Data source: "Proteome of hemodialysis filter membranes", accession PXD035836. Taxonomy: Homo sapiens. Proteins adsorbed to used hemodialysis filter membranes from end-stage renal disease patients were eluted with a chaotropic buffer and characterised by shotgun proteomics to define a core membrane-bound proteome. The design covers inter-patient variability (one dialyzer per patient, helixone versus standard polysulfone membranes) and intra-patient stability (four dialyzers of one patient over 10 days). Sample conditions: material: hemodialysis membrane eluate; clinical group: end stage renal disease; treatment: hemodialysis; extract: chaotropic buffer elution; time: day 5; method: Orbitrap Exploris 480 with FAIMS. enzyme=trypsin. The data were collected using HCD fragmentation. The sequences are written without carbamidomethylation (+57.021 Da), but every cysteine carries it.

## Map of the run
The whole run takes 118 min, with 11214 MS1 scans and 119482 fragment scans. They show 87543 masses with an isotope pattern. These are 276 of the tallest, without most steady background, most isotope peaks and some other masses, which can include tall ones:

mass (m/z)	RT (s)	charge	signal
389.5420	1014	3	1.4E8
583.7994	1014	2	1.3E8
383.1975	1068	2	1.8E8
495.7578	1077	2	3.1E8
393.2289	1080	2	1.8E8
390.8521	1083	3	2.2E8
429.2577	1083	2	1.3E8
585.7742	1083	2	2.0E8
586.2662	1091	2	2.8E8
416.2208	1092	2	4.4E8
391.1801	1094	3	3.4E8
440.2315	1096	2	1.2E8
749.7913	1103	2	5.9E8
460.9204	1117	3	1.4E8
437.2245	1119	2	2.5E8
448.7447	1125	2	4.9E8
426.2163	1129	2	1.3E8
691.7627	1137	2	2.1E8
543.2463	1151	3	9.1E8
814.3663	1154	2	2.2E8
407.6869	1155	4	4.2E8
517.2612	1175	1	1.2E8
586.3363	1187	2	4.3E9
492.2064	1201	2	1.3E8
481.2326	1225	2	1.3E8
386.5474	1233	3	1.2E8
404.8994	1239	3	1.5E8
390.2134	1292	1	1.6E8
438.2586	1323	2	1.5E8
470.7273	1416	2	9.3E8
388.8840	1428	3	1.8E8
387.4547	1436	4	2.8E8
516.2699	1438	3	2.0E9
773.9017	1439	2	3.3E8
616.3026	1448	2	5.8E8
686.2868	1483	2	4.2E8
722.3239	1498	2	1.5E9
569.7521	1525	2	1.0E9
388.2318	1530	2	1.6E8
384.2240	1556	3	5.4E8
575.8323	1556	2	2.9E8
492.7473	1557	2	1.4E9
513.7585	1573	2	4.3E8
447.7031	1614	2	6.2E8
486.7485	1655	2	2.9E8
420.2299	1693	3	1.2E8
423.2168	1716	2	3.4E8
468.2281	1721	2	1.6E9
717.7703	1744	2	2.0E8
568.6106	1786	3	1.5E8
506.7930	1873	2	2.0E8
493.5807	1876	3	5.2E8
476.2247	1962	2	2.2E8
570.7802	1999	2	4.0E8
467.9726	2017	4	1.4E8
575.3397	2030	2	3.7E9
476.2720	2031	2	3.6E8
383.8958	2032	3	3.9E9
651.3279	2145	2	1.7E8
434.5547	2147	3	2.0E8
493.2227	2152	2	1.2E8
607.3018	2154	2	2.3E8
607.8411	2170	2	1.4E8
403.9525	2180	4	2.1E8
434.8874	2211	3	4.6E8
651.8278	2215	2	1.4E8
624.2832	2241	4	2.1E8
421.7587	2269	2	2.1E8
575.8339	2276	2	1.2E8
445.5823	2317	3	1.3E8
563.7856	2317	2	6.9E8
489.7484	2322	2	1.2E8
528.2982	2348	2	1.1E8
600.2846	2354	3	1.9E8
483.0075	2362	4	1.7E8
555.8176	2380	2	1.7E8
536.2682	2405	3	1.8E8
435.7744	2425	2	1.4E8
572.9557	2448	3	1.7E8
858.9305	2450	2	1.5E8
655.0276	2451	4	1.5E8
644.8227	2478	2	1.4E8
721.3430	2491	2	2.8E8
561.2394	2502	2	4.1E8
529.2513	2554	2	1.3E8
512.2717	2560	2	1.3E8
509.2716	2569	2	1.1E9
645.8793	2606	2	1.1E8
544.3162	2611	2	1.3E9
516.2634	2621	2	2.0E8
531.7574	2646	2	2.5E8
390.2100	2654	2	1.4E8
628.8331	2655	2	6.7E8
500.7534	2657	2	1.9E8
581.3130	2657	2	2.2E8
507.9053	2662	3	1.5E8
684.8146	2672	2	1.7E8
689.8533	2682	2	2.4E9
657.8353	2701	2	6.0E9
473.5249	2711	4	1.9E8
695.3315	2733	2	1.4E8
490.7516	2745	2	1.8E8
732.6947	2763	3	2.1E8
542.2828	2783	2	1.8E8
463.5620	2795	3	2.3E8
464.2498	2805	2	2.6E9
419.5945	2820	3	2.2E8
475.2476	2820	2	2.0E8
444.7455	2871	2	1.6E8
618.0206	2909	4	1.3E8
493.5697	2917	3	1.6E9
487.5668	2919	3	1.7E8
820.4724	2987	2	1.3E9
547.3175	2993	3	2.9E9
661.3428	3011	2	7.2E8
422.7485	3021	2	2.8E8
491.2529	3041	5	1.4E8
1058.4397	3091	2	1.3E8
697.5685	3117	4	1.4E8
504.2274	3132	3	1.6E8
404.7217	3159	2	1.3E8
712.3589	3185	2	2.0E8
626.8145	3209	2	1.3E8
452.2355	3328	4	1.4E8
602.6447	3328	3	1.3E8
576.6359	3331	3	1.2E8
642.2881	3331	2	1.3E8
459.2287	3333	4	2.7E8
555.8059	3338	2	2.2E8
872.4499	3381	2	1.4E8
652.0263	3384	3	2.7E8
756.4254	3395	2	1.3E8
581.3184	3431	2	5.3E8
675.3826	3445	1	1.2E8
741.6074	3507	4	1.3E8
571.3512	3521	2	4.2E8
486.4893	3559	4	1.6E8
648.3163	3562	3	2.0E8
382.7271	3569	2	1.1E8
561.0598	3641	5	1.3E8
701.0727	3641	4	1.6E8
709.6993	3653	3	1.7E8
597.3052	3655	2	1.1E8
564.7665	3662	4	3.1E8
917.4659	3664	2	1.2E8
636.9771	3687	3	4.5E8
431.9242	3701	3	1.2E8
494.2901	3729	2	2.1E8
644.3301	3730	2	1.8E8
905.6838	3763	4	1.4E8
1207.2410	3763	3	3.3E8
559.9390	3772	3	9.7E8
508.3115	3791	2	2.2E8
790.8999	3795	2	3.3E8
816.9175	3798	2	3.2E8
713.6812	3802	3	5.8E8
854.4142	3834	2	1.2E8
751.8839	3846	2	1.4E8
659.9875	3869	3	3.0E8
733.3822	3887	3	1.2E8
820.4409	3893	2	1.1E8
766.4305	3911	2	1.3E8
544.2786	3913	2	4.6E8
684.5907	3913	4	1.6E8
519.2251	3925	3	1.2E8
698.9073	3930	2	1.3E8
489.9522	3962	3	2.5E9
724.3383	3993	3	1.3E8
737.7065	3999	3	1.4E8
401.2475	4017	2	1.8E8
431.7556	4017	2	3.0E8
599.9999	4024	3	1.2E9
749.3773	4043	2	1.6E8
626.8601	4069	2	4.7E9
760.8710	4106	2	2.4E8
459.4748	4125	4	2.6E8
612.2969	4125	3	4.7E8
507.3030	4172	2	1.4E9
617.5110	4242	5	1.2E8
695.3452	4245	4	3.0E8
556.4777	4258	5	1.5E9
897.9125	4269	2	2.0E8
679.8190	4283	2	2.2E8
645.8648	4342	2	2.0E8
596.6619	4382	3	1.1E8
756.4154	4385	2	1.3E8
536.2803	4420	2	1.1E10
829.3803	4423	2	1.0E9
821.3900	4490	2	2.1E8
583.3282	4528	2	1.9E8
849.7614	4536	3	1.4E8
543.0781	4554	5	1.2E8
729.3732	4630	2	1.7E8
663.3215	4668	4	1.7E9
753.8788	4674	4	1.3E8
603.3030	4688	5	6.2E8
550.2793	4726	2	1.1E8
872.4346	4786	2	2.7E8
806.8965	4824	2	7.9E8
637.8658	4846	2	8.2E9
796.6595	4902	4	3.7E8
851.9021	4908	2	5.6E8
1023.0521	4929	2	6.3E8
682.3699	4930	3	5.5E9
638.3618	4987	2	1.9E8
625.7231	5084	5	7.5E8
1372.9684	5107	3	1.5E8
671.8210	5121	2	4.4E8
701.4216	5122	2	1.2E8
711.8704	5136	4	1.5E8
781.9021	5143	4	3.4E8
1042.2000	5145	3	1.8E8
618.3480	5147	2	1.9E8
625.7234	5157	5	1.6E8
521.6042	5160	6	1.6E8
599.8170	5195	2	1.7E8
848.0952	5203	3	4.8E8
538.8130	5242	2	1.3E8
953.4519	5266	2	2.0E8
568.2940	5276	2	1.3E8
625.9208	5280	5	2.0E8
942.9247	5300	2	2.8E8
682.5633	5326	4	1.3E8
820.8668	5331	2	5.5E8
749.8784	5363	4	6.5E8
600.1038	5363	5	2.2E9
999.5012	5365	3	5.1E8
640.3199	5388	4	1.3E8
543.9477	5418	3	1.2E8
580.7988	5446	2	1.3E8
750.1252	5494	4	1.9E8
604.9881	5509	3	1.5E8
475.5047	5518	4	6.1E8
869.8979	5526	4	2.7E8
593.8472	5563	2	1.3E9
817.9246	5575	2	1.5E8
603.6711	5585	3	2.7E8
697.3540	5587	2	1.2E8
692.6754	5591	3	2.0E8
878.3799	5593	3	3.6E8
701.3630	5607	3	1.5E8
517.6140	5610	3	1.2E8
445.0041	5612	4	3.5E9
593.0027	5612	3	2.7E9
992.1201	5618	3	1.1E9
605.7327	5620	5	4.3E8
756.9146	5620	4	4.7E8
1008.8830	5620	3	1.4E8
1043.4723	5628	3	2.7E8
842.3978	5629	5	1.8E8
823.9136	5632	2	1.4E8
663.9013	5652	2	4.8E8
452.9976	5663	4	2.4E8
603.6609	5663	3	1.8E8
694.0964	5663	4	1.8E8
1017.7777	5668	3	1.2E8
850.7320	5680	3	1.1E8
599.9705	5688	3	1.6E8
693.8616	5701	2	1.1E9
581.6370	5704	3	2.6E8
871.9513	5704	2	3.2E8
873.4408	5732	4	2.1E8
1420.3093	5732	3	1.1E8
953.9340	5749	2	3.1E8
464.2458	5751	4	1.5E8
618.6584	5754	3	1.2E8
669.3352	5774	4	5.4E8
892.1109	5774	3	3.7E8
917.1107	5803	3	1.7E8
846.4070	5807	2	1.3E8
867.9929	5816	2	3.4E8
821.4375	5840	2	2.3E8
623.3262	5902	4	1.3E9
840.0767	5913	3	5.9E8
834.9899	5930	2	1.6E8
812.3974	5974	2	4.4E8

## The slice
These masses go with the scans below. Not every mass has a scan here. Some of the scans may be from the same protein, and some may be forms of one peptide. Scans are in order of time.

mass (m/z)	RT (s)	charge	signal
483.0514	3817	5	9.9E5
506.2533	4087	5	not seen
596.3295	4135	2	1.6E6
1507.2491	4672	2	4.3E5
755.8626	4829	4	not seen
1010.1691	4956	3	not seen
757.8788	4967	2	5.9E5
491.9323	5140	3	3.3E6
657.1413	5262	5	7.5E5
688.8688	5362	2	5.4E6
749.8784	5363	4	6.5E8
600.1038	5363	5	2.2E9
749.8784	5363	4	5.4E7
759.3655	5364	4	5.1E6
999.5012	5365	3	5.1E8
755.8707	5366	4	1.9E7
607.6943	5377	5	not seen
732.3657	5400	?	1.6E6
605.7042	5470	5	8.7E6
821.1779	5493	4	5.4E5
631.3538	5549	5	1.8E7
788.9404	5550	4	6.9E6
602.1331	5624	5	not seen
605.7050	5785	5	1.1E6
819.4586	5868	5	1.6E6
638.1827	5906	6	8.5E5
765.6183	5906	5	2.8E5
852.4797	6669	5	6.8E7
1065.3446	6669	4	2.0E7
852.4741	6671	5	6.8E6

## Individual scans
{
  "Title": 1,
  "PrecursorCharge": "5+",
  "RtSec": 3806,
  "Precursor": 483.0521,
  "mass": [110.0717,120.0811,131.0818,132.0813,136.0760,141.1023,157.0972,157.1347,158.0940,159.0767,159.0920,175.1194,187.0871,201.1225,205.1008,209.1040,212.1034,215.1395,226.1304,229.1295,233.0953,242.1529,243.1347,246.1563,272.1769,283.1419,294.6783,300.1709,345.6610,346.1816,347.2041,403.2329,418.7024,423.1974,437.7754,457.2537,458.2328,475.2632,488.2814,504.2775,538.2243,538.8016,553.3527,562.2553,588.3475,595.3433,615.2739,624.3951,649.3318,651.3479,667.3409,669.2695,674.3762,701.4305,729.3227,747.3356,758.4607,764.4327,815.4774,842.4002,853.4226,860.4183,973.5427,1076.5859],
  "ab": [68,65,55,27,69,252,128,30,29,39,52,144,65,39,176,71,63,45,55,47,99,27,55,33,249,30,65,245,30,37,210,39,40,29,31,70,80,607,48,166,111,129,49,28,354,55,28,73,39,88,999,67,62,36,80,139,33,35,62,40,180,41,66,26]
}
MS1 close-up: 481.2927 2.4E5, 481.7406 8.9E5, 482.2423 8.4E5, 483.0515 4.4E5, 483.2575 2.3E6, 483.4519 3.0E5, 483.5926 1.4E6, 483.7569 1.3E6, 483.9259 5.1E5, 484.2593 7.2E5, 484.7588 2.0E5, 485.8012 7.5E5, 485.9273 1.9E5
What each peak is: {"175.1194": "y1 +R", "553.3527": "y4 +HKL", "624.3951": "y5 +A", "437.7754": "y7++ +LH", "1076.5859": "y9 +SD", "538.8016": "y9++", "595.3433": "y10++ +L", "674.3762": "y12++ +SA", "209.1040": "b2 +AH", "423.1974": "b4 +VD", "212.1034": "b4++", "538.2243": "b5 +D", "669.2695": "b6 +M", "158.0940": "y1-NH3", "110.0717": "H immonium"}
Rank 1: AHVDDMPNALSALSDLHAHKLR (prob. 0.99)

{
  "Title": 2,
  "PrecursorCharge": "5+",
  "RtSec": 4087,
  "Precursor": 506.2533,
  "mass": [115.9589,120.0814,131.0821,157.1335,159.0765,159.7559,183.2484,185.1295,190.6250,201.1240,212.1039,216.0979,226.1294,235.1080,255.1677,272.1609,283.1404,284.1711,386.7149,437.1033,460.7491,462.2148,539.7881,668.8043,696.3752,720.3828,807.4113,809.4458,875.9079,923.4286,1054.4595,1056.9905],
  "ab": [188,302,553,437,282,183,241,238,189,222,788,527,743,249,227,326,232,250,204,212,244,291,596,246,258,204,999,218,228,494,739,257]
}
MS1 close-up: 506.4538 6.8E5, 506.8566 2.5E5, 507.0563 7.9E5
What each peak is: {"284.1711": "y2 +HK", "720.3828": "y6", "807.4113": "y7 +S", "460.7491": "y8++ +L", "539.7881": "y10++ +SA", "216.0979": "b2 +TN", "923.4286": "b9", "462.2148": "b9++", "1054.4595": "b10 +M", "668.8043": "b13++ +PNA", "131.0821": "int. SA-CO", "157.1335": "int. AL-CO", "159.0765": "int. SA", "185.1295": "int. AL", "201.1240": "int. LS", "212.1039": "int. PN", "272.1609": "int. ALS", "283.1404": "int. PNA"}
Rank 1: TNAVAHVDDMPNALSALSDLHAHK (prob. 0.90)

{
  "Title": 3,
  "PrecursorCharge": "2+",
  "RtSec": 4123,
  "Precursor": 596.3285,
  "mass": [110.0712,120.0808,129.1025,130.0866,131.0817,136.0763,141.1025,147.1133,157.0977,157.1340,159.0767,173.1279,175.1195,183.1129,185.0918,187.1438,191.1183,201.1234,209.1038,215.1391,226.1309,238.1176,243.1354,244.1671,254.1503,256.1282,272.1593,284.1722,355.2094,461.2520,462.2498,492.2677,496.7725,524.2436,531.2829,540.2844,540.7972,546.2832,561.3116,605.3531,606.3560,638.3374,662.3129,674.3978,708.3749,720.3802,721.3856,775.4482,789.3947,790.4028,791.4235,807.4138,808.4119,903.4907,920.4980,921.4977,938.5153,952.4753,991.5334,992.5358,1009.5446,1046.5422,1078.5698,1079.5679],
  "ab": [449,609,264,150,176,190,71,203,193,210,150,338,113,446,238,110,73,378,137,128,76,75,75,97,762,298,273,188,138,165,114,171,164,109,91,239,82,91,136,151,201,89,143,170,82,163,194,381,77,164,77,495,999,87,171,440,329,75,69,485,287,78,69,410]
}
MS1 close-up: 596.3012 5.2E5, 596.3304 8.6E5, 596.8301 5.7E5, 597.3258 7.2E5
Against scan 2, the neutral mass is about 1335.59 Da lighter. Recurring here: scan 2's y2, y6 and y7.
What each peak is: {"147.1133": "y1 +K", "284.1722": "y2 +H", "355.2094": "y3 +A", "492.2677": "y4 +H", "605.3531": "y5 +L", "720.3802": "y6 +D", "807.4138": "y7 +S", "920.4980": "y8 +L", "991.5334": "y9 +A", "1078.5698": "y10 +S", "201.1234": "b2 +LS", "272.1593": "b3 +A", "129.1025": "y1-H2O", "130.0866": "y1-NH3", "789.3947": "y7-H2O", "183.1129": "b2-H2O", "254.1503": "b3-H2O", "173.1279": "a2", "244.1671": "a3", "110.0712": "H immonium"}
Rank 1: LSALSDLHAHK (prob. 0.99)

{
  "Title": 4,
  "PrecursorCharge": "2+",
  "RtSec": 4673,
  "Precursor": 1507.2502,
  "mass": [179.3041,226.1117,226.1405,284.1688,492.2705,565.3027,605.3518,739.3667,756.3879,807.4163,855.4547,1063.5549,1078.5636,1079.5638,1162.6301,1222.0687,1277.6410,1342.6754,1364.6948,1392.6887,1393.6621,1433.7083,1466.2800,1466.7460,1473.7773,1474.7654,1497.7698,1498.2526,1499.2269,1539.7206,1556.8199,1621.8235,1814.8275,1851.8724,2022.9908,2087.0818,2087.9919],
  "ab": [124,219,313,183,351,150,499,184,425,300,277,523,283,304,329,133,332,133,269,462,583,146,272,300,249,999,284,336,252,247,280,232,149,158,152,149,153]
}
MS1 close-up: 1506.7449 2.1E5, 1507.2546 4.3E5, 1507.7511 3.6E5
Compared with scan 3, the neutral mass is about 1821.84 Da heavier. Recurring here: that scan's y2, y4, y5, y7 and y10.
What each peak is: {"284.1688": "y2 +HK", "492.2705": "y4 +HA", "605.3518": "y5 +L", "807.4163": "y7 +SD", "1078.5636": "y10 +SAL", "1474.7654": "y14", "1621.8235": "y15 +M[Oxidation]", "1851.8724": "y17 +DD", "2087.9919": "y19 +HV", "1222.0687": "y23++", "1364.6948": "y26++ +ALT", "756.3879": "b8", "855.4547": "b9 +V", "1063.5549": "b11 +AH", "1162.6301": "b12 +V", "1277.6410": "b13 +D", "1392.6887": "b14 +D", "1539.7206": "b15 +M[Oxidation]", "739.3667": "b8-NH3", "1498.2526": "p-H2O++", "1079.5638": "y10 isotope"}
Rank 1: VADALTNAVAHVDDM[Oxidation]PN[Deamidated]ALSALSDLHAHK (prob. 0.80); alternatively VADALTNAVAHVDDM[Oxidation]PNALSALSDLHAHK selected as M+1 (prob. 0.05)
Either deamidation, or the instrument picked a heavier isotope.

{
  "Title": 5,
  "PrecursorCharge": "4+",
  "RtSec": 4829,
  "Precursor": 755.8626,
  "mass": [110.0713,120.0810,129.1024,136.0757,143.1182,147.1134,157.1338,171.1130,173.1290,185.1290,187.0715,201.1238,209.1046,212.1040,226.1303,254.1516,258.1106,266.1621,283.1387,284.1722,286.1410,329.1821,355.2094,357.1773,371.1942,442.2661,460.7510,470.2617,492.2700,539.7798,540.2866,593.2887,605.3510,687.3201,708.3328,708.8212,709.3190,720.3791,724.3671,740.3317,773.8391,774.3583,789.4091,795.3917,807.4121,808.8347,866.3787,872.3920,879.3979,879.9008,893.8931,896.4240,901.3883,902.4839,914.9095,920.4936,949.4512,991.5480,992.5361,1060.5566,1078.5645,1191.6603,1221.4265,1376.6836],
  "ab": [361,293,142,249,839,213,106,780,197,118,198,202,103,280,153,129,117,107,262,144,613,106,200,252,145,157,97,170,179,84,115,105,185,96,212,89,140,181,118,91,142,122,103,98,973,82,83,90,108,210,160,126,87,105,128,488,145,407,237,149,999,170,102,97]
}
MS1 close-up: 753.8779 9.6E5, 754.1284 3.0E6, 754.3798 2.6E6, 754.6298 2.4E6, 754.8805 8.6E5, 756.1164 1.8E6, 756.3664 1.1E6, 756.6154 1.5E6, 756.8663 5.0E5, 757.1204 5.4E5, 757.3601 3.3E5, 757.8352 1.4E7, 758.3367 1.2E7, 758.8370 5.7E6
What each peak is: none made
Rank 1: none found

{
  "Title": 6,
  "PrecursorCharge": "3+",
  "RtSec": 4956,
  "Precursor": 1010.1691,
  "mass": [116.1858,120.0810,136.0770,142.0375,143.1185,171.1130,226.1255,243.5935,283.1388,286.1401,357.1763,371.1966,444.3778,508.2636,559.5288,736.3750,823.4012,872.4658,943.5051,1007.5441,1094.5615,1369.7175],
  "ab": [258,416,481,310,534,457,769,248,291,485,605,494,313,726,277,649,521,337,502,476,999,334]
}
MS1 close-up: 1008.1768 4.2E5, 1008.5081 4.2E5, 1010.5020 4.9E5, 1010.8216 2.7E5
What each peak is: {"508.2636": "y4", "736.3750": "y6 +DL", "823.4012": "y7 +S", "1094.5615": "y10 +SAL", "171.1130": "b2 +VA", "286.1401": "b3 +D", "357.1763": "b4 +A", "283.1388": "y2-NH3", "143.1185": "a2"}
Rank 1: VADALTNAVAHVDDM[Oxidation]PNALSALSDLHAH[Oxidation]K (prob. 0.20); alternatively VADALTNAVAHVDDM[Oxidation]PNALSALSDLH[Oxidation]AHK (prob. 0.15)
The fragments leave the site open.

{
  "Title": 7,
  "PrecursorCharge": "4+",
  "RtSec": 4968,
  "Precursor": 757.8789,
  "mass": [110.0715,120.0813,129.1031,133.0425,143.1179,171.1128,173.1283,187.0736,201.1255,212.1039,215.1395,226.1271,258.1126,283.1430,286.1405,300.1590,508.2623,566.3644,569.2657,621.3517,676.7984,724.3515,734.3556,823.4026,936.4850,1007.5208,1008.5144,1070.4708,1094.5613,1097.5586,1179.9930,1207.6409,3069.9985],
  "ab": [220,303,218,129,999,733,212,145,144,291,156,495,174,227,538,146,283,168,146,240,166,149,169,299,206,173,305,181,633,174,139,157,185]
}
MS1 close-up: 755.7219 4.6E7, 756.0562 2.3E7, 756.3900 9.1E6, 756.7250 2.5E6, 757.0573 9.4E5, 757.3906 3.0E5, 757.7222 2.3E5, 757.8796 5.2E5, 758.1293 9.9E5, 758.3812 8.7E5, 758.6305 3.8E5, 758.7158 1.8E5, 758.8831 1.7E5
What each peak is: {"508.2623": "y4", "621.3517": "y5 +L", "823.4026": "y7 +SD", "936.4850": "y8 +L", "1007.5208": "y9 +A", "1094.5613": "y10 +S", "1207.6409": "y11 +L", "171.1128": "b2 +VA", "286.1405": "b3 +D", "129.1031": "y1-H2O", "283.1430": "y2-NH3", "143.1179": "a2", "212.1039": "int. PN", "215.1395": "int. LT", "110.0715": "H immonium"}
Rank 1: VADALTNAVAHVDDM[Oxidation]PNALSALSDLHAH[Oxidation]K (prob. 0.15); alternatively VADALTNAVAHVDDM[Oxidation]PNALSALSDLH[Oxidation]AHK (prob. 0.15)
The fragments leave the site open.

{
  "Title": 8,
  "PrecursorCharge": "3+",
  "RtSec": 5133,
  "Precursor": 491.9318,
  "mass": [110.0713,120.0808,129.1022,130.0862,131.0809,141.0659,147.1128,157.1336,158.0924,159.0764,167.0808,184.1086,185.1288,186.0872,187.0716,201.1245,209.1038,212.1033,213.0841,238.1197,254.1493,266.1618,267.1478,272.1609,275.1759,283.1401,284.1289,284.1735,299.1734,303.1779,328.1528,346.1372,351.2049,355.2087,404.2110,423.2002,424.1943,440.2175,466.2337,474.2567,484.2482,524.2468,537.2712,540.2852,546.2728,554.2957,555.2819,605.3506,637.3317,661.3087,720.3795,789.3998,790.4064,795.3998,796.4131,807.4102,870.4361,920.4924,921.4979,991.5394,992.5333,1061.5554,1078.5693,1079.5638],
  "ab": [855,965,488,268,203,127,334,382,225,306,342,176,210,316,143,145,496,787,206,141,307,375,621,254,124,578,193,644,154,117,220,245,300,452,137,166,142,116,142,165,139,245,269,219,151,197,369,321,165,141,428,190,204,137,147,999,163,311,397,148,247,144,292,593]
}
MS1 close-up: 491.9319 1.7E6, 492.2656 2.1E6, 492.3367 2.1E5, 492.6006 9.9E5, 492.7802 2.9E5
Compared with scan 3, this peptide measures about 282.13 Da heavier. The peaks in common include that scan's y2, y3, y5, y6, y7, y8, y9 and y10. Moved by the same mass: scan 3's b3 to 554.2957 (b6 here).
What each peak is: {"147.1128": "y1 +K", "284.1735": "y2 +H", "355.2087": "y3 +A", "605.3506": "y5 +LH", "303.1779": "y5++", "720.3795": "y6 +D", "807.4102": "y7 +S", "404.2110": "y7++", "920.4924": "y8 +L", "991.5394": "y9 +A", "1078.5693": "y10 +S", "212.1033": "b2 +PN", "283.1401": "b3 +A", "554.2957": "b6 +LSA", "129.1022": "y1-H2O", "130.0862": "y1-NH3", "266.1618": "y2-H2O", "267.1478": "y2-NH3", "474.2567": "y4-H2O", "238.1197": "y4-NH3++", "789.3998": "y7-H2O", "1061.5554": "y10-NH3", "466.2337": "b5-NH3", "537.2712": "b6-NH3", "184.1086": "a2", "131.0809": "int. SA-CO", "141.0659": "int. SA-H2O", "157.1336": "int. AL-CO", "158.0924": "int. NA-CO", "159.0764": "int. SA", "185.1288": "int. AL", "186.0872": "int. NA", "201.1245": "int. LS", "209.1038": "int. HA", "254.1493": "int. ALS-H2O", "272.1609": "int. ALS", "299.1734": "int. NAL", "110.0713": "H immonium"}
Rank 1: PNALSALSDLHAHK (prob. 0.99)

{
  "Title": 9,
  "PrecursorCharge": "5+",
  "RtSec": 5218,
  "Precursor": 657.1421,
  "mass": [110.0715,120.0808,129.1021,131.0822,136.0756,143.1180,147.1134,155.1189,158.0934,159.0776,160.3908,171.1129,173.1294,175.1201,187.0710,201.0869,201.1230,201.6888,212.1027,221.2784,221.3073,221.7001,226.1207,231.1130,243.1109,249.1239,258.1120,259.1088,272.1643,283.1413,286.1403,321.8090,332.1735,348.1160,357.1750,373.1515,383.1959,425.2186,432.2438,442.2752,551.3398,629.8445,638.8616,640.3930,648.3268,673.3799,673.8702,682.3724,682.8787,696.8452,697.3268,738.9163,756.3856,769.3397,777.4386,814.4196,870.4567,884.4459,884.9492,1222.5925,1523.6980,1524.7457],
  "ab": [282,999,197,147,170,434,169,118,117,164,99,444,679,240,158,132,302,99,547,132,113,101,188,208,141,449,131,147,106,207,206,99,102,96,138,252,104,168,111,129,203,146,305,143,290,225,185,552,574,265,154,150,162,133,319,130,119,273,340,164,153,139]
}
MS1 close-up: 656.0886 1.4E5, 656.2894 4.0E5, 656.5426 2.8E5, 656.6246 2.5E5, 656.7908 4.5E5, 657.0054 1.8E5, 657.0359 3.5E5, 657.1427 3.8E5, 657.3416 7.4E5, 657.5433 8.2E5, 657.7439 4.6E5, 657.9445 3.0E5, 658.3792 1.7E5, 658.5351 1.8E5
What each peak is: {"175.1201": "y1 +R", "640.3930": "y5", "777.4386": "y6 +H", "638.8616": "y11++", "682.3724": "y12++ +S", "738.9163": "y13++ +L", "171.1129": "b2 +VA", "286.1403": "b3 +D", "357.1750": "b4 +A", "756.3856": "b8", "696.8452": "b14++", "1523.6980": "b15 +M", "158.0934": "y1-NH3", "551.3398": "y4-H2O", "629.8445": "y11-H2O++", "673.3799": "y12-H2O++", "673.8702": "y12-NH3++", "143.1180": "a2", "283.1413": "int. PNA", "110.0715": "H immonium", "682.8787": "y12++ isotope"}
Rank 1: VADALTNAVAHVDDMPNALSALSDLHAH[Oxidation]KLR (prob. 0.35)

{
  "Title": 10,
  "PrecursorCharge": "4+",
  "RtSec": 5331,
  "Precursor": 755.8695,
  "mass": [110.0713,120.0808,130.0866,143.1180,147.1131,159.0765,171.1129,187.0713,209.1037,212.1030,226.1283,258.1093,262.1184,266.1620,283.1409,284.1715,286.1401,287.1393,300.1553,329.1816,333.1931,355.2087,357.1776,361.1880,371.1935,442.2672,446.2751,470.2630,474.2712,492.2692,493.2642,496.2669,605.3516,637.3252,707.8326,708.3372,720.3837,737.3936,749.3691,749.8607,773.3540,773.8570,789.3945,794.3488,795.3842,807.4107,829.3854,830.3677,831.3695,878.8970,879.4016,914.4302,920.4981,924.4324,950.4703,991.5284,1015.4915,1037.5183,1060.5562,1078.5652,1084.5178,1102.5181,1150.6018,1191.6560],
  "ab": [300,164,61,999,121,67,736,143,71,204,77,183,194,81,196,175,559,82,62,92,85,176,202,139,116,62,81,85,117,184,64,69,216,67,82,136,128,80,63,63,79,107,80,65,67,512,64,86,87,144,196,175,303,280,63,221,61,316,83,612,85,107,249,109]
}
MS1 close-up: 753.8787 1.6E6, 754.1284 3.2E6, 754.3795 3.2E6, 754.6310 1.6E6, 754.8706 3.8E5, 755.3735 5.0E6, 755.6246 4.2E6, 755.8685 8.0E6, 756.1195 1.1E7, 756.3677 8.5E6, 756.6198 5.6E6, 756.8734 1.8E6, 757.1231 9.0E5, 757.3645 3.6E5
What each peak is: none made
Rank 1: no reliable match

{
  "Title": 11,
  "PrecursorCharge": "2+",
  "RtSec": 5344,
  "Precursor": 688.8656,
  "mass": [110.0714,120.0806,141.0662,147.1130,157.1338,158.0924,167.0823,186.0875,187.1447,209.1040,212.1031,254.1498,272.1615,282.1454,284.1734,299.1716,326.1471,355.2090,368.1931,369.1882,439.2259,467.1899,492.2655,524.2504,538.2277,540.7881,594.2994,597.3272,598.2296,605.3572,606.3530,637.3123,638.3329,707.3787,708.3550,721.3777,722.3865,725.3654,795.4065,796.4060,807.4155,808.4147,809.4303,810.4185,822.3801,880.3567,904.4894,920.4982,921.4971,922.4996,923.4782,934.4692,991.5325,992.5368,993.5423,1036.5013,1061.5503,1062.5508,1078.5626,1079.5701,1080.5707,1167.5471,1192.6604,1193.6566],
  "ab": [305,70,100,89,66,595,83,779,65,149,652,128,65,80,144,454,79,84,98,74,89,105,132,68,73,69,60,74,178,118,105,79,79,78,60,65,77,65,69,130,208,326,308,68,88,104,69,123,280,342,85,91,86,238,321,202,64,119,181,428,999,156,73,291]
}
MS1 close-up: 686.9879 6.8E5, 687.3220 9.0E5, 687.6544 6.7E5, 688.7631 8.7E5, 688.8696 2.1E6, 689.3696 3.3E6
Compared with scan 8, this peptide measures about 97.06 Da lighter. The peaks in common include scan 8's y1, y2, y3, y5, y7, y8, y9 and y10. Shifted by that mass: that scan's b3 to 186.0875 (b2 here).
What each peak is: {"147.1130": "y1 +K", "284.1734": "y2 +H", "355.2090": "y3 +A", "492.2655": "y4 +H", "605.3572": "y5 +L", "807.4155": "y7 +SD", "920.4982": "y8 +L", "991.5325": "y9 +A", "1078.5626": "y10 +S", "186.0875": "b2 +NA", "299.1716": "b3 +L", "1061.5503": "y10-NH3", "282.1454": "b3-NH3", "368.1931": "b4-H2O", "439.2259": "b5-H2O", "158.0924": "a2", "254.1498": "int. ALS-H2O", "272.1615": "int. ALS", "110.0714": "H immonium"}
Rank 1: NALSALSDLHAHK (prob. 0.99)

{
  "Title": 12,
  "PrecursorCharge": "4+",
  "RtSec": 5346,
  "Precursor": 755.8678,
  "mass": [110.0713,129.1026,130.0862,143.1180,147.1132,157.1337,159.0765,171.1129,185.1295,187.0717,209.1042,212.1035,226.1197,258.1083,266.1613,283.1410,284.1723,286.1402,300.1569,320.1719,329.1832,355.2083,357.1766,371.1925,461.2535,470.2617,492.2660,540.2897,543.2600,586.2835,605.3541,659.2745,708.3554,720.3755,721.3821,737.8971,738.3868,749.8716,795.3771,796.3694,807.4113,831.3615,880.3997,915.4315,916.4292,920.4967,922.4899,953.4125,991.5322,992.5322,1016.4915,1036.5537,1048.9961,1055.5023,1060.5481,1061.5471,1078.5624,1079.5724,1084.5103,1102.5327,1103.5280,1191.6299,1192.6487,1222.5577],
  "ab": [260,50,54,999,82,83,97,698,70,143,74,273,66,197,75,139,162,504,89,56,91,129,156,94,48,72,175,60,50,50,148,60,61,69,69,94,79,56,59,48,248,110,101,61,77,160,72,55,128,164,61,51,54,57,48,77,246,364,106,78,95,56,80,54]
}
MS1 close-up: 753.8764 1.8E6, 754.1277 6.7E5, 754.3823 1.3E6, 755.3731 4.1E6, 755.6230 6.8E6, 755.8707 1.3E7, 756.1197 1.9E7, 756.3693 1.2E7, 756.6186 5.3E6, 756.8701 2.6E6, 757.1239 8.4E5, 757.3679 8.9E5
Compared with scan 2, the neutral mass is about 493.21 Da heavier. The peaks in common include that scan's y2, y6 and y7.
What each peak is: {"147.1132": "y1 +K", "284.1723": "y2 +H", "355.2083": "y3 +A", "492.2660": "y4 +H", "605.3541": "y5 +L", "720.3755": "y6 +D", "807.4113": "y7 +S", "920.4967": "y8 +L", "991.5322": "y9 +A", "1078.5624": "y10 +S", "171.1129": "b2 +VA", "286.1402": "b3 +D", "357.1766": "b4 +A", "470.2617": "b5 +L", "129.1026": "y1-H2O", "130.0862": "y1-NH3", "266.1613": "y2-H2O", "1060.5481": "y10-H2O", "1061.5471": "y10-NH3", "143.1180": "a2", "329.1832": "a4", "157.1337": "int. AL-CO", "159.0765": "int. SA", "185.1295": "int. AL", "187.0717": "int. AD", "209.1042": "int. AH", "212.1035": "int. PN", "258.1083": "int. ADA", "283.1410": "int. PNA", "300.1569": "int. DAL", "371.1925": "int. ADAL", "110.0713": "H immonium"}
Rank 1: VADALTNAVAHVDDMPNALSALSDLHAHK and an aluminium ion in place of three protons (+23.958 Da), position not fixed by the fragments (prob. 0.90)

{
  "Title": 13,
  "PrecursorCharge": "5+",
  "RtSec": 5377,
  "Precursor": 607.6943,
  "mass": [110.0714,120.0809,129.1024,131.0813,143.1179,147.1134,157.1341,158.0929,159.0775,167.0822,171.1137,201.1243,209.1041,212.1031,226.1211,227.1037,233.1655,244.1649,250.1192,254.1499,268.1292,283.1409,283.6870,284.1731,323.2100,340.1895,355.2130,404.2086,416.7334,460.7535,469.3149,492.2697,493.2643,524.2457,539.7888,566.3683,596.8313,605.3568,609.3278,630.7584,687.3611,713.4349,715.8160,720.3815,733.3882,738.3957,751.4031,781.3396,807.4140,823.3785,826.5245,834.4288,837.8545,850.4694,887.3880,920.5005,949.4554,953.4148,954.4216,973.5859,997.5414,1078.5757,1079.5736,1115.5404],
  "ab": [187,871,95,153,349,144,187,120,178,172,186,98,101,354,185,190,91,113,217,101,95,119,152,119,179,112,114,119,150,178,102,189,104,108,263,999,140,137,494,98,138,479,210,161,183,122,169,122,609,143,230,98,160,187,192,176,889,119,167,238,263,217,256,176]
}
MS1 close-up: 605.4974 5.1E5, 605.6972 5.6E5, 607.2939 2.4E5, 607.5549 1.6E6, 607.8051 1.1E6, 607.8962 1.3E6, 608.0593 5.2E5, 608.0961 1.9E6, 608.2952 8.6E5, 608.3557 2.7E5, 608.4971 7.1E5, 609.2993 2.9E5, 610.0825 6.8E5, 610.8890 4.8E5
What each peak is: {"147.1134": "y1 +K", "284.1731": "y2 +H", "355.2130": "y3 +A", "492.2697": "y4 +H", "605.3568": "y5 +L", "720.3815": "y6 +D", "807.4140": "y7 +S", "404.2086": "y7++", "920.5005": "y8 +L", "460.7535": "y8++", "1078.5757": "y10 +SA", "539.7888": "y10++", "171.1137": "b2 +VA", "715.8160": "b14++", "781.3396": "b15++ +M", "129.1024": "y1-H2O", "268.1292": "b3-H2O", "143.1179": "a2", "283.1409": "int. PNA", "110.0714": "H immonium", "1079.5736": "y10 isotope"}
Rank 1: VADALTNAVAHVDDMPNALSALSDLHAHK with a calcium ion in place of two protons (+37.947 Da) (unlocalised) (prob. 0.40)

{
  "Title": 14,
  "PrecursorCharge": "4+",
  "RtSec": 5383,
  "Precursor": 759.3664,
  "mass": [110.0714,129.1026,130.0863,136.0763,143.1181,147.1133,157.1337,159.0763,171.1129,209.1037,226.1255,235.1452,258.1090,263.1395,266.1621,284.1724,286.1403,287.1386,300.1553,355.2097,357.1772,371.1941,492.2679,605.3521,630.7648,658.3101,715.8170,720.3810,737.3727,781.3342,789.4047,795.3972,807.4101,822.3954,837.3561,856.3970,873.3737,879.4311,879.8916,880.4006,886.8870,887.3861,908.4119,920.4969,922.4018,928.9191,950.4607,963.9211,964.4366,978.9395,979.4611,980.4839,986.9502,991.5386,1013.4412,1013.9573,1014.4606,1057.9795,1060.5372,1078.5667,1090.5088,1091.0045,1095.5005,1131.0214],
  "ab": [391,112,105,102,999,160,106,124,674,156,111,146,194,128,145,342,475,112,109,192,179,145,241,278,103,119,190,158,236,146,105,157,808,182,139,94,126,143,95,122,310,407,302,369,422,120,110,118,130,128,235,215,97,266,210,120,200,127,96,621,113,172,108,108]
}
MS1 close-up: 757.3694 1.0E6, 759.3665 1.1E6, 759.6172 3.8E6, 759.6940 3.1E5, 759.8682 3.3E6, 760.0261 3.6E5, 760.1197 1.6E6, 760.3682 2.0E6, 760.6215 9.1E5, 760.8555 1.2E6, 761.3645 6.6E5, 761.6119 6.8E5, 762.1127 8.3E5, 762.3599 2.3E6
Relative to scan 12, this peptide measures about 13.99 Da heavier. Shared peaks include scan 12's y3, y4, y5, y6, y7, y8, y9 and y10.
What each peak is: {"147.1133": "y1 +K", "284.1724": "y2 +H", "355.2097": "y3 +A", "492.2679": "y4 +H", "605.3521": "y5 +L", "720.3810": "y6 +D", "807.4101": "y7 +S", "920.4969": "y8 +L", "991.5386": "y9 +A", "1078.5667": "y10 +S", "1090.5088": "y20++", "171.1129": "b2 +VA", "286.1403": "b3 +D", "357.1772": "b4 +A", "658.3101": "b13++", "715.8170": "b14++ +D", "781.3342": "b15++ +M", "886.8870": "b17++ +PN", "922.4018": "b18++ +A", "978.9395": "b19++ +L", "1057.9795": "b21++ +SA", "129.1026": "y1-H2O", "130.0863": "y1-NH3", "266.1621": "y2-H2O", "789.4047": "y7-H2O", "1131.0214": "y21-H2O++", "1013.9573": "b20-NH3++", "143.1181": "a2", "159.0763": "int. SA", "209.1037": "int. AH", "258.1090": "int. ADA", "300.1553": "int. DAL", "371.1941": "int. ADAL", "110.0714": "H immonium", "887.3861": "b17++ isotope", "1014.4606": "b20-NH3++ isotope", "1091.0045": "y20++ isotope"}
Rank 1: VADALTNAVAHVDDMPNALSALSDLHAHK + a calcium ion in place of two protons (+37.947 Da) (site open) (prob. 0.90)

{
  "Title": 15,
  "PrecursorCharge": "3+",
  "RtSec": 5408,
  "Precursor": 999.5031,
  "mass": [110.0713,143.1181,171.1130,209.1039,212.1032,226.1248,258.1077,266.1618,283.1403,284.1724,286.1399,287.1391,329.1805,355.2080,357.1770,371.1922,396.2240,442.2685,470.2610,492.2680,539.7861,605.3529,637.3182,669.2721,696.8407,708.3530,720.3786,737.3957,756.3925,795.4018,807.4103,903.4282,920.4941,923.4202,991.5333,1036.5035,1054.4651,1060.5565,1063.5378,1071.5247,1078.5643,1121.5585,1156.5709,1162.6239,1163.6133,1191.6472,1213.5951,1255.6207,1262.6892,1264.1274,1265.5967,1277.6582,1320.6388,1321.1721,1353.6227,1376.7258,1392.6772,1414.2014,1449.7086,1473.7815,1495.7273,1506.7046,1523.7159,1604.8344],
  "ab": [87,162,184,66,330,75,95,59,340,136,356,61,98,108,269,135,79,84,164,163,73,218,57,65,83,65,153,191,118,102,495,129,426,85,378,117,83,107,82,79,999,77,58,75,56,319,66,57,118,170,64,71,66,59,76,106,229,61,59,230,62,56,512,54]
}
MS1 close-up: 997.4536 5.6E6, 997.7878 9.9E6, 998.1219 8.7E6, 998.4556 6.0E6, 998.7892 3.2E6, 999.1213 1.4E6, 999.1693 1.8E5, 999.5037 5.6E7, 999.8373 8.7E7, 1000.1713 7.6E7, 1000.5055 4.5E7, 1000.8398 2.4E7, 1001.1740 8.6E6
Against scan 12, the neutral mass is about 23.95 Da lighter. The peaks in common include that scan's y3, y4, y5, y6, y7, y8, y9 and y10.
What each peak is: {"284.1724": "y2 +HK", "355.2080": "y3 +A", "492.2680": "y4 +H", "605.3529": "y5 +L", "720.3786": "y6 +D", "807.4103": "y7 +S", "920.4941": "y8 +L", "991.5333": "y9 +A", "1078.5643": "y10 +S", "539.7861": "y10++", "1191.6472": "y11 +L", "1262.6892": "y12 +A", "1376.7258": "y13 +N", "1473.7815": "y14 +P", "737.3957": "y14++", "1604.8344": "y15 +M", "1071.5247": "y20++", "1156.5709": "y22++ +AV", "1213.5951": "y23++ +N", "1264.1274": "y24++ +T", "171.1130": "b2 +VA", "286.1399": "b3 +D", "357.1770": "b4 +A", "470.2610": "b5 +L", "756.3925": "b8 +TNA", "1162.6239": "b12", "1277.6582": "b13 +D", "1392.6772": "b14 +D", "696.8407": "b14++", "1523.7159": "b15 +M", "903.4282": "b18++ +PNA", "266.1618": "y2-H2O", "1060.5565": "y10-H2O", "143.1181": "a2", "329.1805": "a4", "442.2685": "a5", "1495.7273": "a15", "209.1039": "int. AH", "212.1032": "int. PN", "258.1077": "int. ADA", "283.1403": "int. PNA", "371.1922": "int. ADAL", "396.2240": "int. PNAL", "110.0713": "H immonium"}
Rank 1: VADALTNAVAHVDDMPNALSALSDLHAHK (prob. 0.99)

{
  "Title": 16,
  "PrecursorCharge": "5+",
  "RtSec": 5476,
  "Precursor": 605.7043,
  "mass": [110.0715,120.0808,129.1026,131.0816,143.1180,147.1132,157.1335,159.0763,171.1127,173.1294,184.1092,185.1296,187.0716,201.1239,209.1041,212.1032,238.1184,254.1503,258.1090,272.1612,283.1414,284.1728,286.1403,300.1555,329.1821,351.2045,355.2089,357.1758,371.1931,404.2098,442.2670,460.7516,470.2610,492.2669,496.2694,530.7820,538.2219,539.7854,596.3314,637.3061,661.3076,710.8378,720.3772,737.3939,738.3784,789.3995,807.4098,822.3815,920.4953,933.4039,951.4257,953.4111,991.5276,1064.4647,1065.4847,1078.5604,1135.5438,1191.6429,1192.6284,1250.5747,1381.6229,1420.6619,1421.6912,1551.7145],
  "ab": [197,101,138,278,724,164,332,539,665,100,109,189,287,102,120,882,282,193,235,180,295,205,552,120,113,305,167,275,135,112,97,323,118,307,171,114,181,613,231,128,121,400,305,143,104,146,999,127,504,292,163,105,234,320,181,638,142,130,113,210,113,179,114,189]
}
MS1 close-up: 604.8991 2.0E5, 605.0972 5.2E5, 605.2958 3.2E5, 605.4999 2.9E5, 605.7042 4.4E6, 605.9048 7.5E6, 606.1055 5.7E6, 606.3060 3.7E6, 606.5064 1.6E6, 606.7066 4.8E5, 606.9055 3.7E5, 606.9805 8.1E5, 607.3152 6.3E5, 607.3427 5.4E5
Against scan 15, the neutral mass is about 28.00 Da heavier. Recurring here: that scan's y6, y7, y8, y9, y10, y10++, y11 and y14++. Moved by the same mass, divided by the ion's charge: scan 15's b14 to 1420.6619, b14++ to 710.8378, b15 to 1551.7145.
What each peak is: {"147.1132": "y1 +K", "284.1728": "y2 +H", "355.2089": "y3 +A", "492.2669": "y4 +H", "720.3772": "y6 +DL", "807.4098": "y7 +S", "404.2098": "y7++", "920.4953": "y8 +L", "460.7516": "y8++", "991.5276": "y9 +A", "496.2694": "y9++", "1078.5604": "y10 +S", "539.7854": "y10++", "1191.6429": "y11 +L", "596.3314": "y11++", "737.3939": "y14++ +PNA", "171.1127": "b2 +VA", "286.1403": "b3 +D", "357.1758": "b4 +A", "470.2610": "b5 +L", "1420.6619": "b14", "710.8378": "b14++", "1551.7145": "b15 +M", "129.1026": "y1-H2O", "789.3995": "y7-H2O", "530.7820": "y10-H2O++", "143.1180": "a2", "329.1821": "a4", "442.2670": "a5", "131.0816": "int. SA-CO", "157.1335": "int. AL-CO", "159.0763": "int. SA", "173.1294": "int. LS-CO", "184.1092": "int. PN-CO", "185.1296": "int. AL", "187.0716": "int. AD", "201.1239": "int. LS", "209.1041": "int. AH", "212.1032": "int. PN", "254.1503": "int. ALS-H2O", "258.1090": "int. ADA", "272.1612": "int. ALS", "283.1414": "int. PNA", "300.1555": "int. DAL", "371.1931": "int. ADAL", "110.0715": "H immonium"}
Rank 1: VADALT[Formyl]NAVAHVDDMPNALSALSDLHAHK (prob. 0.55)

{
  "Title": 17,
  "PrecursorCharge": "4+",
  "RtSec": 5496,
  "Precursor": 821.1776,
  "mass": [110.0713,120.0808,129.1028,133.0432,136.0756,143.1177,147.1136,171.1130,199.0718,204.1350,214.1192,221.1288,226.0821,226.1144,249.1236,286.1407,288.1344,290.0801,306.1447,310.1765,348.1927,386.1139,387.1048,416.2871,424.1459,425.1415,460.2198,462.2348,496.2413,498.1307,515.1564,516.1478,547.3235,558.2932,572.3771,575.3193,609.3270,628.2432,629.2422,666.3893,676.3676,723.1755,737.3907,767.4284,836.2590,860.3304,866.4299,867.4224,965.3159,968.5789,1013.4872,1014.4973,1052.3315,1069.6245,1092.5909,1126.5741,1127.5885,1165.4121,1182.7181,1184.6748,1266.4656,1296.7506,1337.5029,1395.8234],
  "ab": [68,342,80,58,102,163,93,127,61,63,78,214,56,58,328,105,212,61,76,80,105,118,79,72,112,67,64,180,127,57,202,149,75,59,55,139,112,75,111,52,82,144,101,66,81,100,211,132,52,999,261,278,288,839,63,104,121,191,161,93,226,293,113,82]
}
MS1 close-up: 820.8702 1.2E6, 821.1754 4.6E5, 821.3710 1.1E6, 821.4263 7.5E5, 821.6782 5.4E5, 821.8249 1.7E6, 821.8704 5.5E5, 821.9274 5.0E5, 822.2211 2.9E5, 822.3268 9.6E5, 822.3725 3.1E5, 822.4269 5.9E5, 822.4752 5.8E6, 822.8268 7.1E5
What each peak is: none made
Rank 1: no peptide assigned

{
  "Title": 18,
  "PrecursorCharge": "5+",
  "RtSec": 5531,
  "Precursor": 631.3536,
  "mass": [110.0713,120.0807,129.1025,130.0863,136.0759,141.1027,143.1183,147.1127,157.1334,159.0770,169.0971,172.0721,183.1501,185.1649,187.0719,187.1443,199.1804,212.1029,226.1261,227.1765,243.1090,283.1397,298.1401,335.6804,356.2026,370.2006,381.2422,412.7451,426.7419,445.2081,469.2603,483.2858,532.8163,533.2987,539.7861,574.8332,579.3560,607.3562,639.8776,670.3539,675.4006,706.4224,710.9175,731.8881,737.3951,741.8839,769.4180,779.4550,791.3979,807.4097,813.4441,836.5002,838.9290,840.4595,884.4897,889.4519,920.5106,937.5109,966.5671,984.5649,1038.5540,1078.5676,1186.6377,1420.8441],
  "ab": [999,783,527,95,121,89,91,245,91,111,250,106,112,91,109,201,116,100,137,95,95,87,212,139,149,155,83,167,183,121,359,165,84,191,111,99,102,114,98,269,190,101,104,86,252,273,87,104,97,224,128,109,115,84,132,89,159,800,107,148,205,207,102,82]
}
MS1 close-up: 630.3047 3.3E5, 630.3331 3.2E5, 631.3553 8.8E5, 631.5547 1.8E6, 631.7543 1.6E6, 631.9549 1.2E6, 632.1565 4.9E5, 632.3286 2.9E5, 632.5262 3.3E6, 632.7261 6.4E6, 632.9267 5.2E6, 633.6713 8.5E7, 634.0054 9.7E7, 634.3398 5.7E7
What each peak is: {"147.1127": "y1 +K", "533.2987": "y5", "670.3539": "y6 +H", "335.6804": "y6++", "769.4180": "y7 +V", "840.4595": "y8 +A", "937.5109": "y9 +P", "469.2603": "y9++", "1038.5540": "y10 +T", "741.8839": "y14++", "579.3560": "b5", "370.2006": "b6++ +C", "426.7419": "b7++ +L", "483.2858": "b8++ +L", "532.8163": "b9++ +V", "639.8776": "b11++ +TL", "675.4006": "b12++ +A", "1420.8441": "b13 +A", "710.9175": "b13++", "779.4550": "b14++ +H", "984.5649": "b18++", "129.1025": "y1-H2O", "130.0863": "y1-NH3", "574.8332": "b10-NH3++", "141.1027": "int. PA-CO", "159.0770": "int. AS", "169.0971": "int. PA", "199.1804": "int. LL-CO", "227.1765": "int. LL", "298.1401": "int. PAE", "445.2081": "int. PAEF", "110.0713": "H immonium", "120.0807": "F immonium"}
Rank 1: KLLSHCLLVTLAAHLPAEFTPAVHASLDK (prob. 0.99)

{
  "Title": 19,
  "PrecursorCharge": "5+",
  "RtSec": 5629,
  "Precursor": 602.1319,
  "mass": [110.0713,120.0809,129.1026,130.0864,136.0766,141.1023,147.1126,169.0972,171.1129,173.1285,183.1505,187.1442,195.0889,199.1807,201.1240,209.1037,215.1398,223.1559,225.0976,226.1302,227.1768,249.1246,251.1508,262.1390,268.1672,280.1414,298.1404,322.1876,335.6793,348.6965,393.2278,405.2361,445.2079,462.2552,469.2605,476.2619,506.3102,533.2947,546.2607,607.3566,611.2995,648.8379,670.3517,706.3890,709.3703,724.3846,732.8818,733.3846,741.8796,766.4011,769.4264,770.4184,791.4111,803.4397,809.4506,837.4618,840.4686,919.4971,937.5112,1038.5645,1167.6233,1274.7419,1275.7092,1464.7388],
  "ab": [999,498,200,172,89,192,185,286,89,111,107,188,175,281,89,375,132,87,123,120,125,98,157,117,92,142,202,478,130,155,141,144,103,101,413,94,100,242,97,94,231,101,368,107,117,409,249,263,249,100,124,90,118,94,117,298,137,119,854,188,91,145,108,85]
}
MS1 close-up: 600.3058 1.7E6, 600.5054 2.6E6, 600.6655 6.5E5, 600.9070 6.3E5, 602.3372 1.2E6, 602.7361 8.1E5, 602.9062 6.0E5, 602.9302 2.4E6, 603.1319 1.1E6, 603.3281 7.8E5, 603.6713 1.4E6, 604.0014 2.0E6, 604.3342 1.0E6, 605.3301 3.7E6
What each peak is: none made
Rank 1: unassigned

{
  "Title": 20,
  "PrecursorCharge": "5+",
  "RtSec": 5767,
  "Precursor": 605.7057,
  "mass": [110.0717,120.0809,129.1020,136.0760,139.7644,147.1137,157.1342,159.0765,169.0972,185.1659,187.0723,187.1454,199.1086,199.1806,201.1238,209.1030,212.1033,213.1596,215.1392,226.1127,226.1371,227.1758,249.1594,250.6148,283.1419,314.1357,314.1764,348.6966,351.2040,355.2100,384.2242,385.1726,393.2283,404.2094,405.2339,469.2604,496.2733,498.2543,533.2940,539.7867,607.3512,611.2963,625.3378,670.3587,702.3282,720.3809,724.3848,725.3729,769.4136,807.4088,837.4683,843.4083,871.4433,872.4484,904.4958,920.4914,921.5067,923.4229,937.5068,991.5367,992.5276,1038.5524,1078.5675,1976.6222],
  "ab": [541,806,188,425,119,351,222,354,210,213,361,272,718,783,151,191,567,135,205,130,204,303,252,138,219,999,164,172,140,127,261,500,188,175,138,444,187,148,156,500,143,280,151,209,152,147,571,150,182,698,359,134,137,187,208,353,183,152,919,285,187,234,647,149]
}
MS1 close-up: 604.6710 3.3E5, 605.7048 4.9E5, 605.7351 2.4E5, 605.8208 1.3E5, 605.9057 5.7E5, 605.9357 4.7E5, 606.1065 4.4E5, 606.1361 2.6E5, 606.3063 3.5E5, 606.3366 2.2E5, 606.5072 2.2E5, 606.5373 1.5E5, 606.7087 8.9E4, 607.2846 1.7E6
What each peak is: {"147.1137": "y1 +K", "355.2100": "y3 +AH", "720.3809": "y6 +DLH", "807.4088": "y7 +S", "404.2094": "y7++", "920.4914": "y8 +L", "991.5367": "y9 +A", "496.2733": "y9++", "1078.5675": "y10 +S", "539.7867": "y10++", "199.1086": "b2 +[Formyl]-VA", "314.1357": "b3 +D", "385.1726": "b4 +A", "498.2543": "b5 +L", "129.1020": "y1-H2O", "702.3282": "b14-NH3++", "283.1419": "int. PNA", "110.0717": "H immonium"}
Rank 1: [Formyl]-VADALTNAVAHVDDMPNALSALSDLHAHK (prob. 0.40)

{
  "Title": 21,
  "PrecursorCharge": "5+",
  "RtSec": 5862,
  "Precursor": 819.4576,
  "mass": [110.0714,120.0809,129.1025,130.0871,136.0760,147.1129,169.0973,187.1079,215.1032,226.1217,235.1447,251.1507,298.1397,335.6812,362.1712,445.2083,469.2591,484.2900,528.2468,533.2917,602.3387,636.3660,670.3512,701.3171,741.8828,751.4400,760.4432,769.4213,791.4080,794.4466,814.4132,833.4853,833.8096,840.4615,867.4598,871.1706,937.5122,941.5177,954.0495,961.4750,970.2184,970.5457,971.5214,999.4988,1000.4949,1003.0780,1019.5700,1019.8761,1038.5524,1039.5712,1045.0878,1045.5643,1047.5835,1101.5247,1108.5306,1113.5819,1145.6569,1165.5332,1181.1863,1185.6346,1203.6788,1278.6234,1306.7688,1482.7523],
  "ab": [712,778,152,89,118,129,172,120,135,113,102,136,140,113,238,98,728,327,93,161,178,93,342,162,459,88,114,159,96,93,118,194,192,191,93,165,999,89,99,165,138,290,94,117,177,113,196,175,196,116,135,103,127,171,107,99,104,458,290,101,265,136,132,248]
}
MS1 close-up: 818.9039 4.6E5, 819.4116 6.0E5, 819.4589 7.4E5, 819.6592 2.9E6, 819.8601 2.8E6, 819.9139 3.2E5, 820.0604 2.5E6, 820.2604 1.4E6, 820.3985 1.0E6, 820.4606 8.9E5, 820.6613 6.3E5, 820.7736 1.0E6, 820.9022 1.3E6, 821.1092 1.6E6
Compared with scan 18, the neutral mass is about 940.52 Da heavier. Recurring here: scan 18's y6, y6++, y7, y8, y9, y9++, y10 and y14++. Shifted by that mass, divided by the ion's charge: that scan's b9++ to 1003.0780 (b17++ here), b12++ to 1145.6569 (b20++ here), b13++ to 1181.1863 (b21++ here).
What each peak is: {"147.1129": "y1 +K", "533.2917": "y5", "670.3512": "y6 +H", "335.6812": "y6++", "769.4213": "y7 +V", "840.4615": "y8 +A", "937.5122": "y9 +P", "469.2591": "y9++", "1038.5524": "y10 +T", "1185.6346": "y11 +F", "1482.7523": "y14 +PAE", "741.8828": "y14++", "484.2900": "b4", "794.4466": "b7 +PVN", "941.5177": "b8 +F", "760.4432": "b13++", "1003.0780": "b17++", "1145.6569": "b20++ +TLA", "1181.1863": "b21++ +A", "833.4853": "b22+++ +H", "871.1706": "b23+++ +L", "970.2184": "b26+++ +PAE", "129.1025": "y1-H2O", "130.0871": "y1-NH3", "751.4400": "b13-H2O++", "1045.0878": "b18-NH3++", "169.0973": "int. PA", "187.1079": "int. VD-CO", "215.1032": "int. VD", "251.1507": "int. HL", "298.1397": "int. PAE", "445.2083": "int. PAEF", "110.0714": "H immonium", "120.0809": "F immonium", "970.5457": "b26+++ isotope"}
Rank 1: LRVDPVNFKLLSHCLLVTLAAHLPAEFTPAVHASLDK (prob. 0.90)

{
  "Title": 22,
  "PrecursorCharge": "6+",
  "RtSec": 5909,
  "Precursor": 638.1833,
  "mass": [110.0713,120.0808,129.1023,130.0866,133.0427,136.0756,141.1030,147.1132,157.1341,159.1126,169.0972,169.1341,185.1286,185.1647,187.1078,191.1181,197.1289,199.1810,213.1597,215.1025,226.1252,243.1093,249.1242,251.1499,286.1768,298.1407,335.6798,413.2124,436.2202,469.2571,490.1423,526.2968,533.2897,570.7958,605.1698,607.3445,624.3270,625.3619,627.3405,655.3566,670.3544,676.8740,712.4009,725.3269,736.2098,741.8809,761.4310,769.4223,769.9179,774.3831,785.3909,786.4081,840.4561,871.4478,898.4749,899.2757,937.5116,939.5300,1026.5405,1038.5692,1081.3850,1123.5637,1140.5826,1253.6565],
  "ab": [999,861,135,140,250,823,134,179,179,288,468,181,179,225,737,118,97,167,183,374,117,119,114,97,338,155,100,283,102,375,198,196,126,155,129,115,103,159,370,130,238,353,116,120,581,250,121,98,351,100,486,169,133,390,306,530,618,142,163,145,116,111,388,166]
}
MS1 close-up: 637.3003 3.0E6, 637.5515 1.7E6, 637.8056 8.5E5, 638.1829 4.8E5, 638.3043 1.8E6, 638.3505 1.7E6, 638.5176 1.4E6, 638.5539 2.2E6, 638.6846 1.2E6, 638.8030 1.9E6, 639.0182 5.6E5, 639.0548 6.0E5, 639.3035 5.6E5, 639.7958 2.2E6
Against scan 21, the neutral mass is about 269.20 Da lighter. Shared peaks include that scan's y6, y6++, y7, y8, y9, y9++, y10 and y14++.
What each peak is: {"147.1132": "y1 +K", "533.2897": "y5", "670.3544": "y6 +H", "335.6798": "y6++", "769.4223": "y7 +V", "840.4561": "y8 +A", "937.5116": "y9 +P", "469.2571": "y9++", "1038.5692": "y10 +T", "741.8809": "y14++", "215.1025": "b2 +VD", "129.1023": "y1-H2O", "130.0866": "y1-NH3", "187.1078": "a2", "286.1768": "int. TLA", "298.1407": "int. PAE", "110.0713": "H immonium", "120.0808": "F immonium", "133.0427": "C(cam) immonium"}
Rank 1: VDPVNFKLLSHCLLVTLAAHLPAEFTPAVHASLDK (prob. 0.90)

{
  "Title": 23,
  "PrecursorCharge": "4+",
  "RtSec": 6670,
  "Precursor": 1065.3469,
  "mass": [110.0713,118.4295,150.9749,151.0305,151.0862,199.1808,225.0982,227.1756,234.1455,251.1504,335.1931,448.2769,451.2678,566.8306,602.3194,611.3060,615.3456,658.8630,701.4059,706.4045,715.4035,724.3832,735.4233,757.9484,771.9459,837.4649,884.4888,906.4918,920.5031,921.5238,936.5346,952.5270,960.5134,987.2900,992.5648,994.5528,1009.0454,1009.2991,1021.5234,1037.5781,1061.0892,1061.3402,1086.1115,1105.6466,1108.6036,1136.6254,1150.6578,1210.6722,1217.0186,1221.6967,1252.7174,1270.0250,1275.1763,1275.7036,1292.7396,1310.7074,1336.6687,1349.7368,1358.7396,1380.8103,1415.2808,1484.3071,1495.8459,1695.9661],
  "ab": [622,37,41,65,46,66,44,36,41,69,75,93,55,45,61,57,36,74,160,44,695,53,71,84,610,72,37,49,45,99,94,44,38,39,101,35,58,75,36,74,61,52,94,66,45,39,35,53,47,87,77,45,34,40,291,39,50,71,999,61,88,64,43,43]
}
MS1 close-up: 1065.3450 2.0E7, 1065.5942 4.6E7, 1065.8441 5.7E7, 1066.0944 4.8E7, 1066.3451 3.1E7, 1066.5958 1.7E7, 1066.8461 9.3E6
What each peak is: {"234.1455": "y2 +SK", "335.1931": "y3 +T", "448.2769": "y4 +L", "735.4233": "y7 +STV", "921.5238": "y9 +SV", "992.5648": "y10 +A", "1105.6466": "y11 +L", "1252.7174": "y12 +F", "1380.8103": "y13 +K", "1495.8459": "y14 +D", "1695.9661": "y16 +SL", "952.5270": "y18++ +HA", "1086.1115": "y21++ +PAV", "1136.6254": "y22++ +T", "1358.7396": "y26++", "1415.2808": "y27++ +L", "1270.0250": "y36+++", "227.1756": "b2 +LL", "451.2678": "b4 +SH", "611.3060": "b5 +C", "724.3832": "b6 +L", "837.4649": "b7 +L", "936.5346": "b8 +V", "1037.5781": "b9 +T", "1150.6578": "b10 +L", "1221.6967": "b11 +A", "1292.7396": "b12 +A", "715.4035": "b13++ +H", "771.9459": "b14++ +L", "920.5031": "b17++ +PAE", "1349.7368": "y26-H2O++", "566.8306": "b10-H2O++", "706.4045": "b13-H2O++", "199.1808": "a2", "1061.0892": "p-NH3++++", "225.0982": "int. SH", "251.1504": "int. HL", "110.0713": "H immonium", "1061.3402": "p-NH3++++ isotope"}
Rank 1: LLSHCLLVTLAAHLPAEFTPAVHASLDKFLASVSTVLTSK (prob. 0.90)

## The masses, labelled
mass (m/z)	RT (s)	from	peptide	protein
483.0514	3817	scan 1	AHVDDMPNALSALSDLHAHKLR	HBA1 (or a close relative)
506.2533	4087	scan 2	TNAVAHVDDMPNALSALSDLHAHK	HBA1 (or a close relative)
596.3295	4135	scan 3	LSALSDLHAHK	HBA1 (or a close relative)
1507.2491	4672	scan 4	VADALTNAVAHVDDM[Oxidation]PN[Deamidated]ALSALSDLHAHK (uncertain)	HBA1 (or a close relative)
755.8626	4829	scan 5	unassigned	-
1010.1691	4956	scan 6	VADALTNAVAHVDDM[Oxidation]PNALSALSDLHAH[Oxidation]K (only a guess)	HBA1 (or a close relative), if the peptide is right
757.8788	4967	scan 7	VADALTNAVAHVDDM[Oxidation]PNALSALSDLHAH[Oxidation]K (only a guess)	HBA1 (or a close relative), if the peptide is right
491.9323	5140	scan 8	PNALSALSDLHAHK	HBA1 (or a close relative)
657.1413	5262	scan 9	VADALTNAVAHVDDMPNALSALSDLHAH[Oxidation]KLR (only a guess)	HBA1 (or a close relative), if the peptide is right
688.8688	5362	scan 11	NALSALSDLHAHK	HBA1 (or a close relative)
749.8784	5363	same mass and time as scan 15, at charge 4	VADALTNAVAHVDDMPNALSALSDLHAHK	HBA1 (or a close relative)
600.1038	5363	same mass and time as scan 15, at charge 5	VADALTNAVAHVDDMPNALSALSDLHAHK	HBA1 (or a close relative)
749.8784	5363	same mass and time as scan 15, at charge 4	VADALTNAVAHVDDMPNALSALSDLHAHK	HBA1 (or a close relative)
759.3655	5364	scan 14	VADALTNAVAHVDDMPNALSALSDLHAHK, carrying a calcium ion in place of two protons (+37.947 Da) at an undetermined site	HBA1 (or a close relative)
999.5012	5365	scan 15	VADALTNAVAHVDDMPNALSALSDLHAHK	HBA1 (or a close relative)
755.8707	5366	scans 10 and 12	VADALTNAVAHVDDMPNALSALSDLHAHK + an aluminium ion in place of three protons (+23.958 Da) (site open)	HBA1 (or a close relative)
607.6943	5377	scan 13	VADALTNAVAHVDDMPNALSALSDLHAHK plus a calcium ion in place of two protons (+37.947 Da), site not determined (only a guess)	HBA1 (or a close relative), if the peptide is right
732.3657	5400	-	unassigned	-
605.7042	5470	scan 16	VADALT[Formyl]NAVAHVDDMPNALSALSDLHAHK (uncertain)	HBA1 (or a close relative), if the peptide is right
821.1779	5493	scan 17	unassigned	-
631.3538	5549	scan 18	KLLSHCLLVTLAAHLPAEFTPAVHASLDK	HBA1 (or a close relative)
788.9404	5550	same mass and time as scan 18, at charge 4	KLLSHCLLVTLAAHLPAEFTPAVHASLDK	HBA1 (or a close relative)
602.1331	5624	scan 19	unassigned	-
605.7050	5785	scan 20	[Formyl]-VADALTNAVAHVDDMPNALSALSDLHAHK (only a guess)	HBA1 (or a close relative), if the peptide is right
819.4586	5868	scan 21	LRVDPVNFKLLSHCLLVTLAAHLPAEFTPAVHASLDK	HBA1 (or a close relative)
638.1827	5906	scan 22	VDPVNFKLLSHCLLVTLAAHLPAEFTPAVHASLDK	HBA1 (or a close relative)
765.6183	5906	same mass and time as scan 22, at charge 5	VDPVNFKLLSHCLLVTLAAHLPAEFTPAVHASLDK	HBA1 (or a close relative)
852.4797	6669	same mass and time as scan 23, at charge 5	LLSHCLLVTLAAHLPAEFTPAVHASLDKFLASVSTVLTSK	HBA1 (or a close relative)
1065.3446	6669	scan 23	LLSHCLLVTLAAHLPAEFTPAVHASLDKFLASVSTVLTSK	HBA1 (or a close relative)
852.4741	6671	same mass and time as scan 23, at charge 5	LLSHCLLVTLAAHLPAEFTPAVHASLDKFLASVSTVLTSK	HBA1 (or a close relative)

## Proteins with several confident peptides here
- Scans 1, 2, 3, 4, 8, 11, 12, 14, 15, 18, 21, 22 and 23: 10 peptides of Hemoglobin subunit alpha (HBA1, P69905). These scans cover residues 63-140 of its 142 residues. Scans 6, 7, 9, 13, 16 and 20 may belong here too.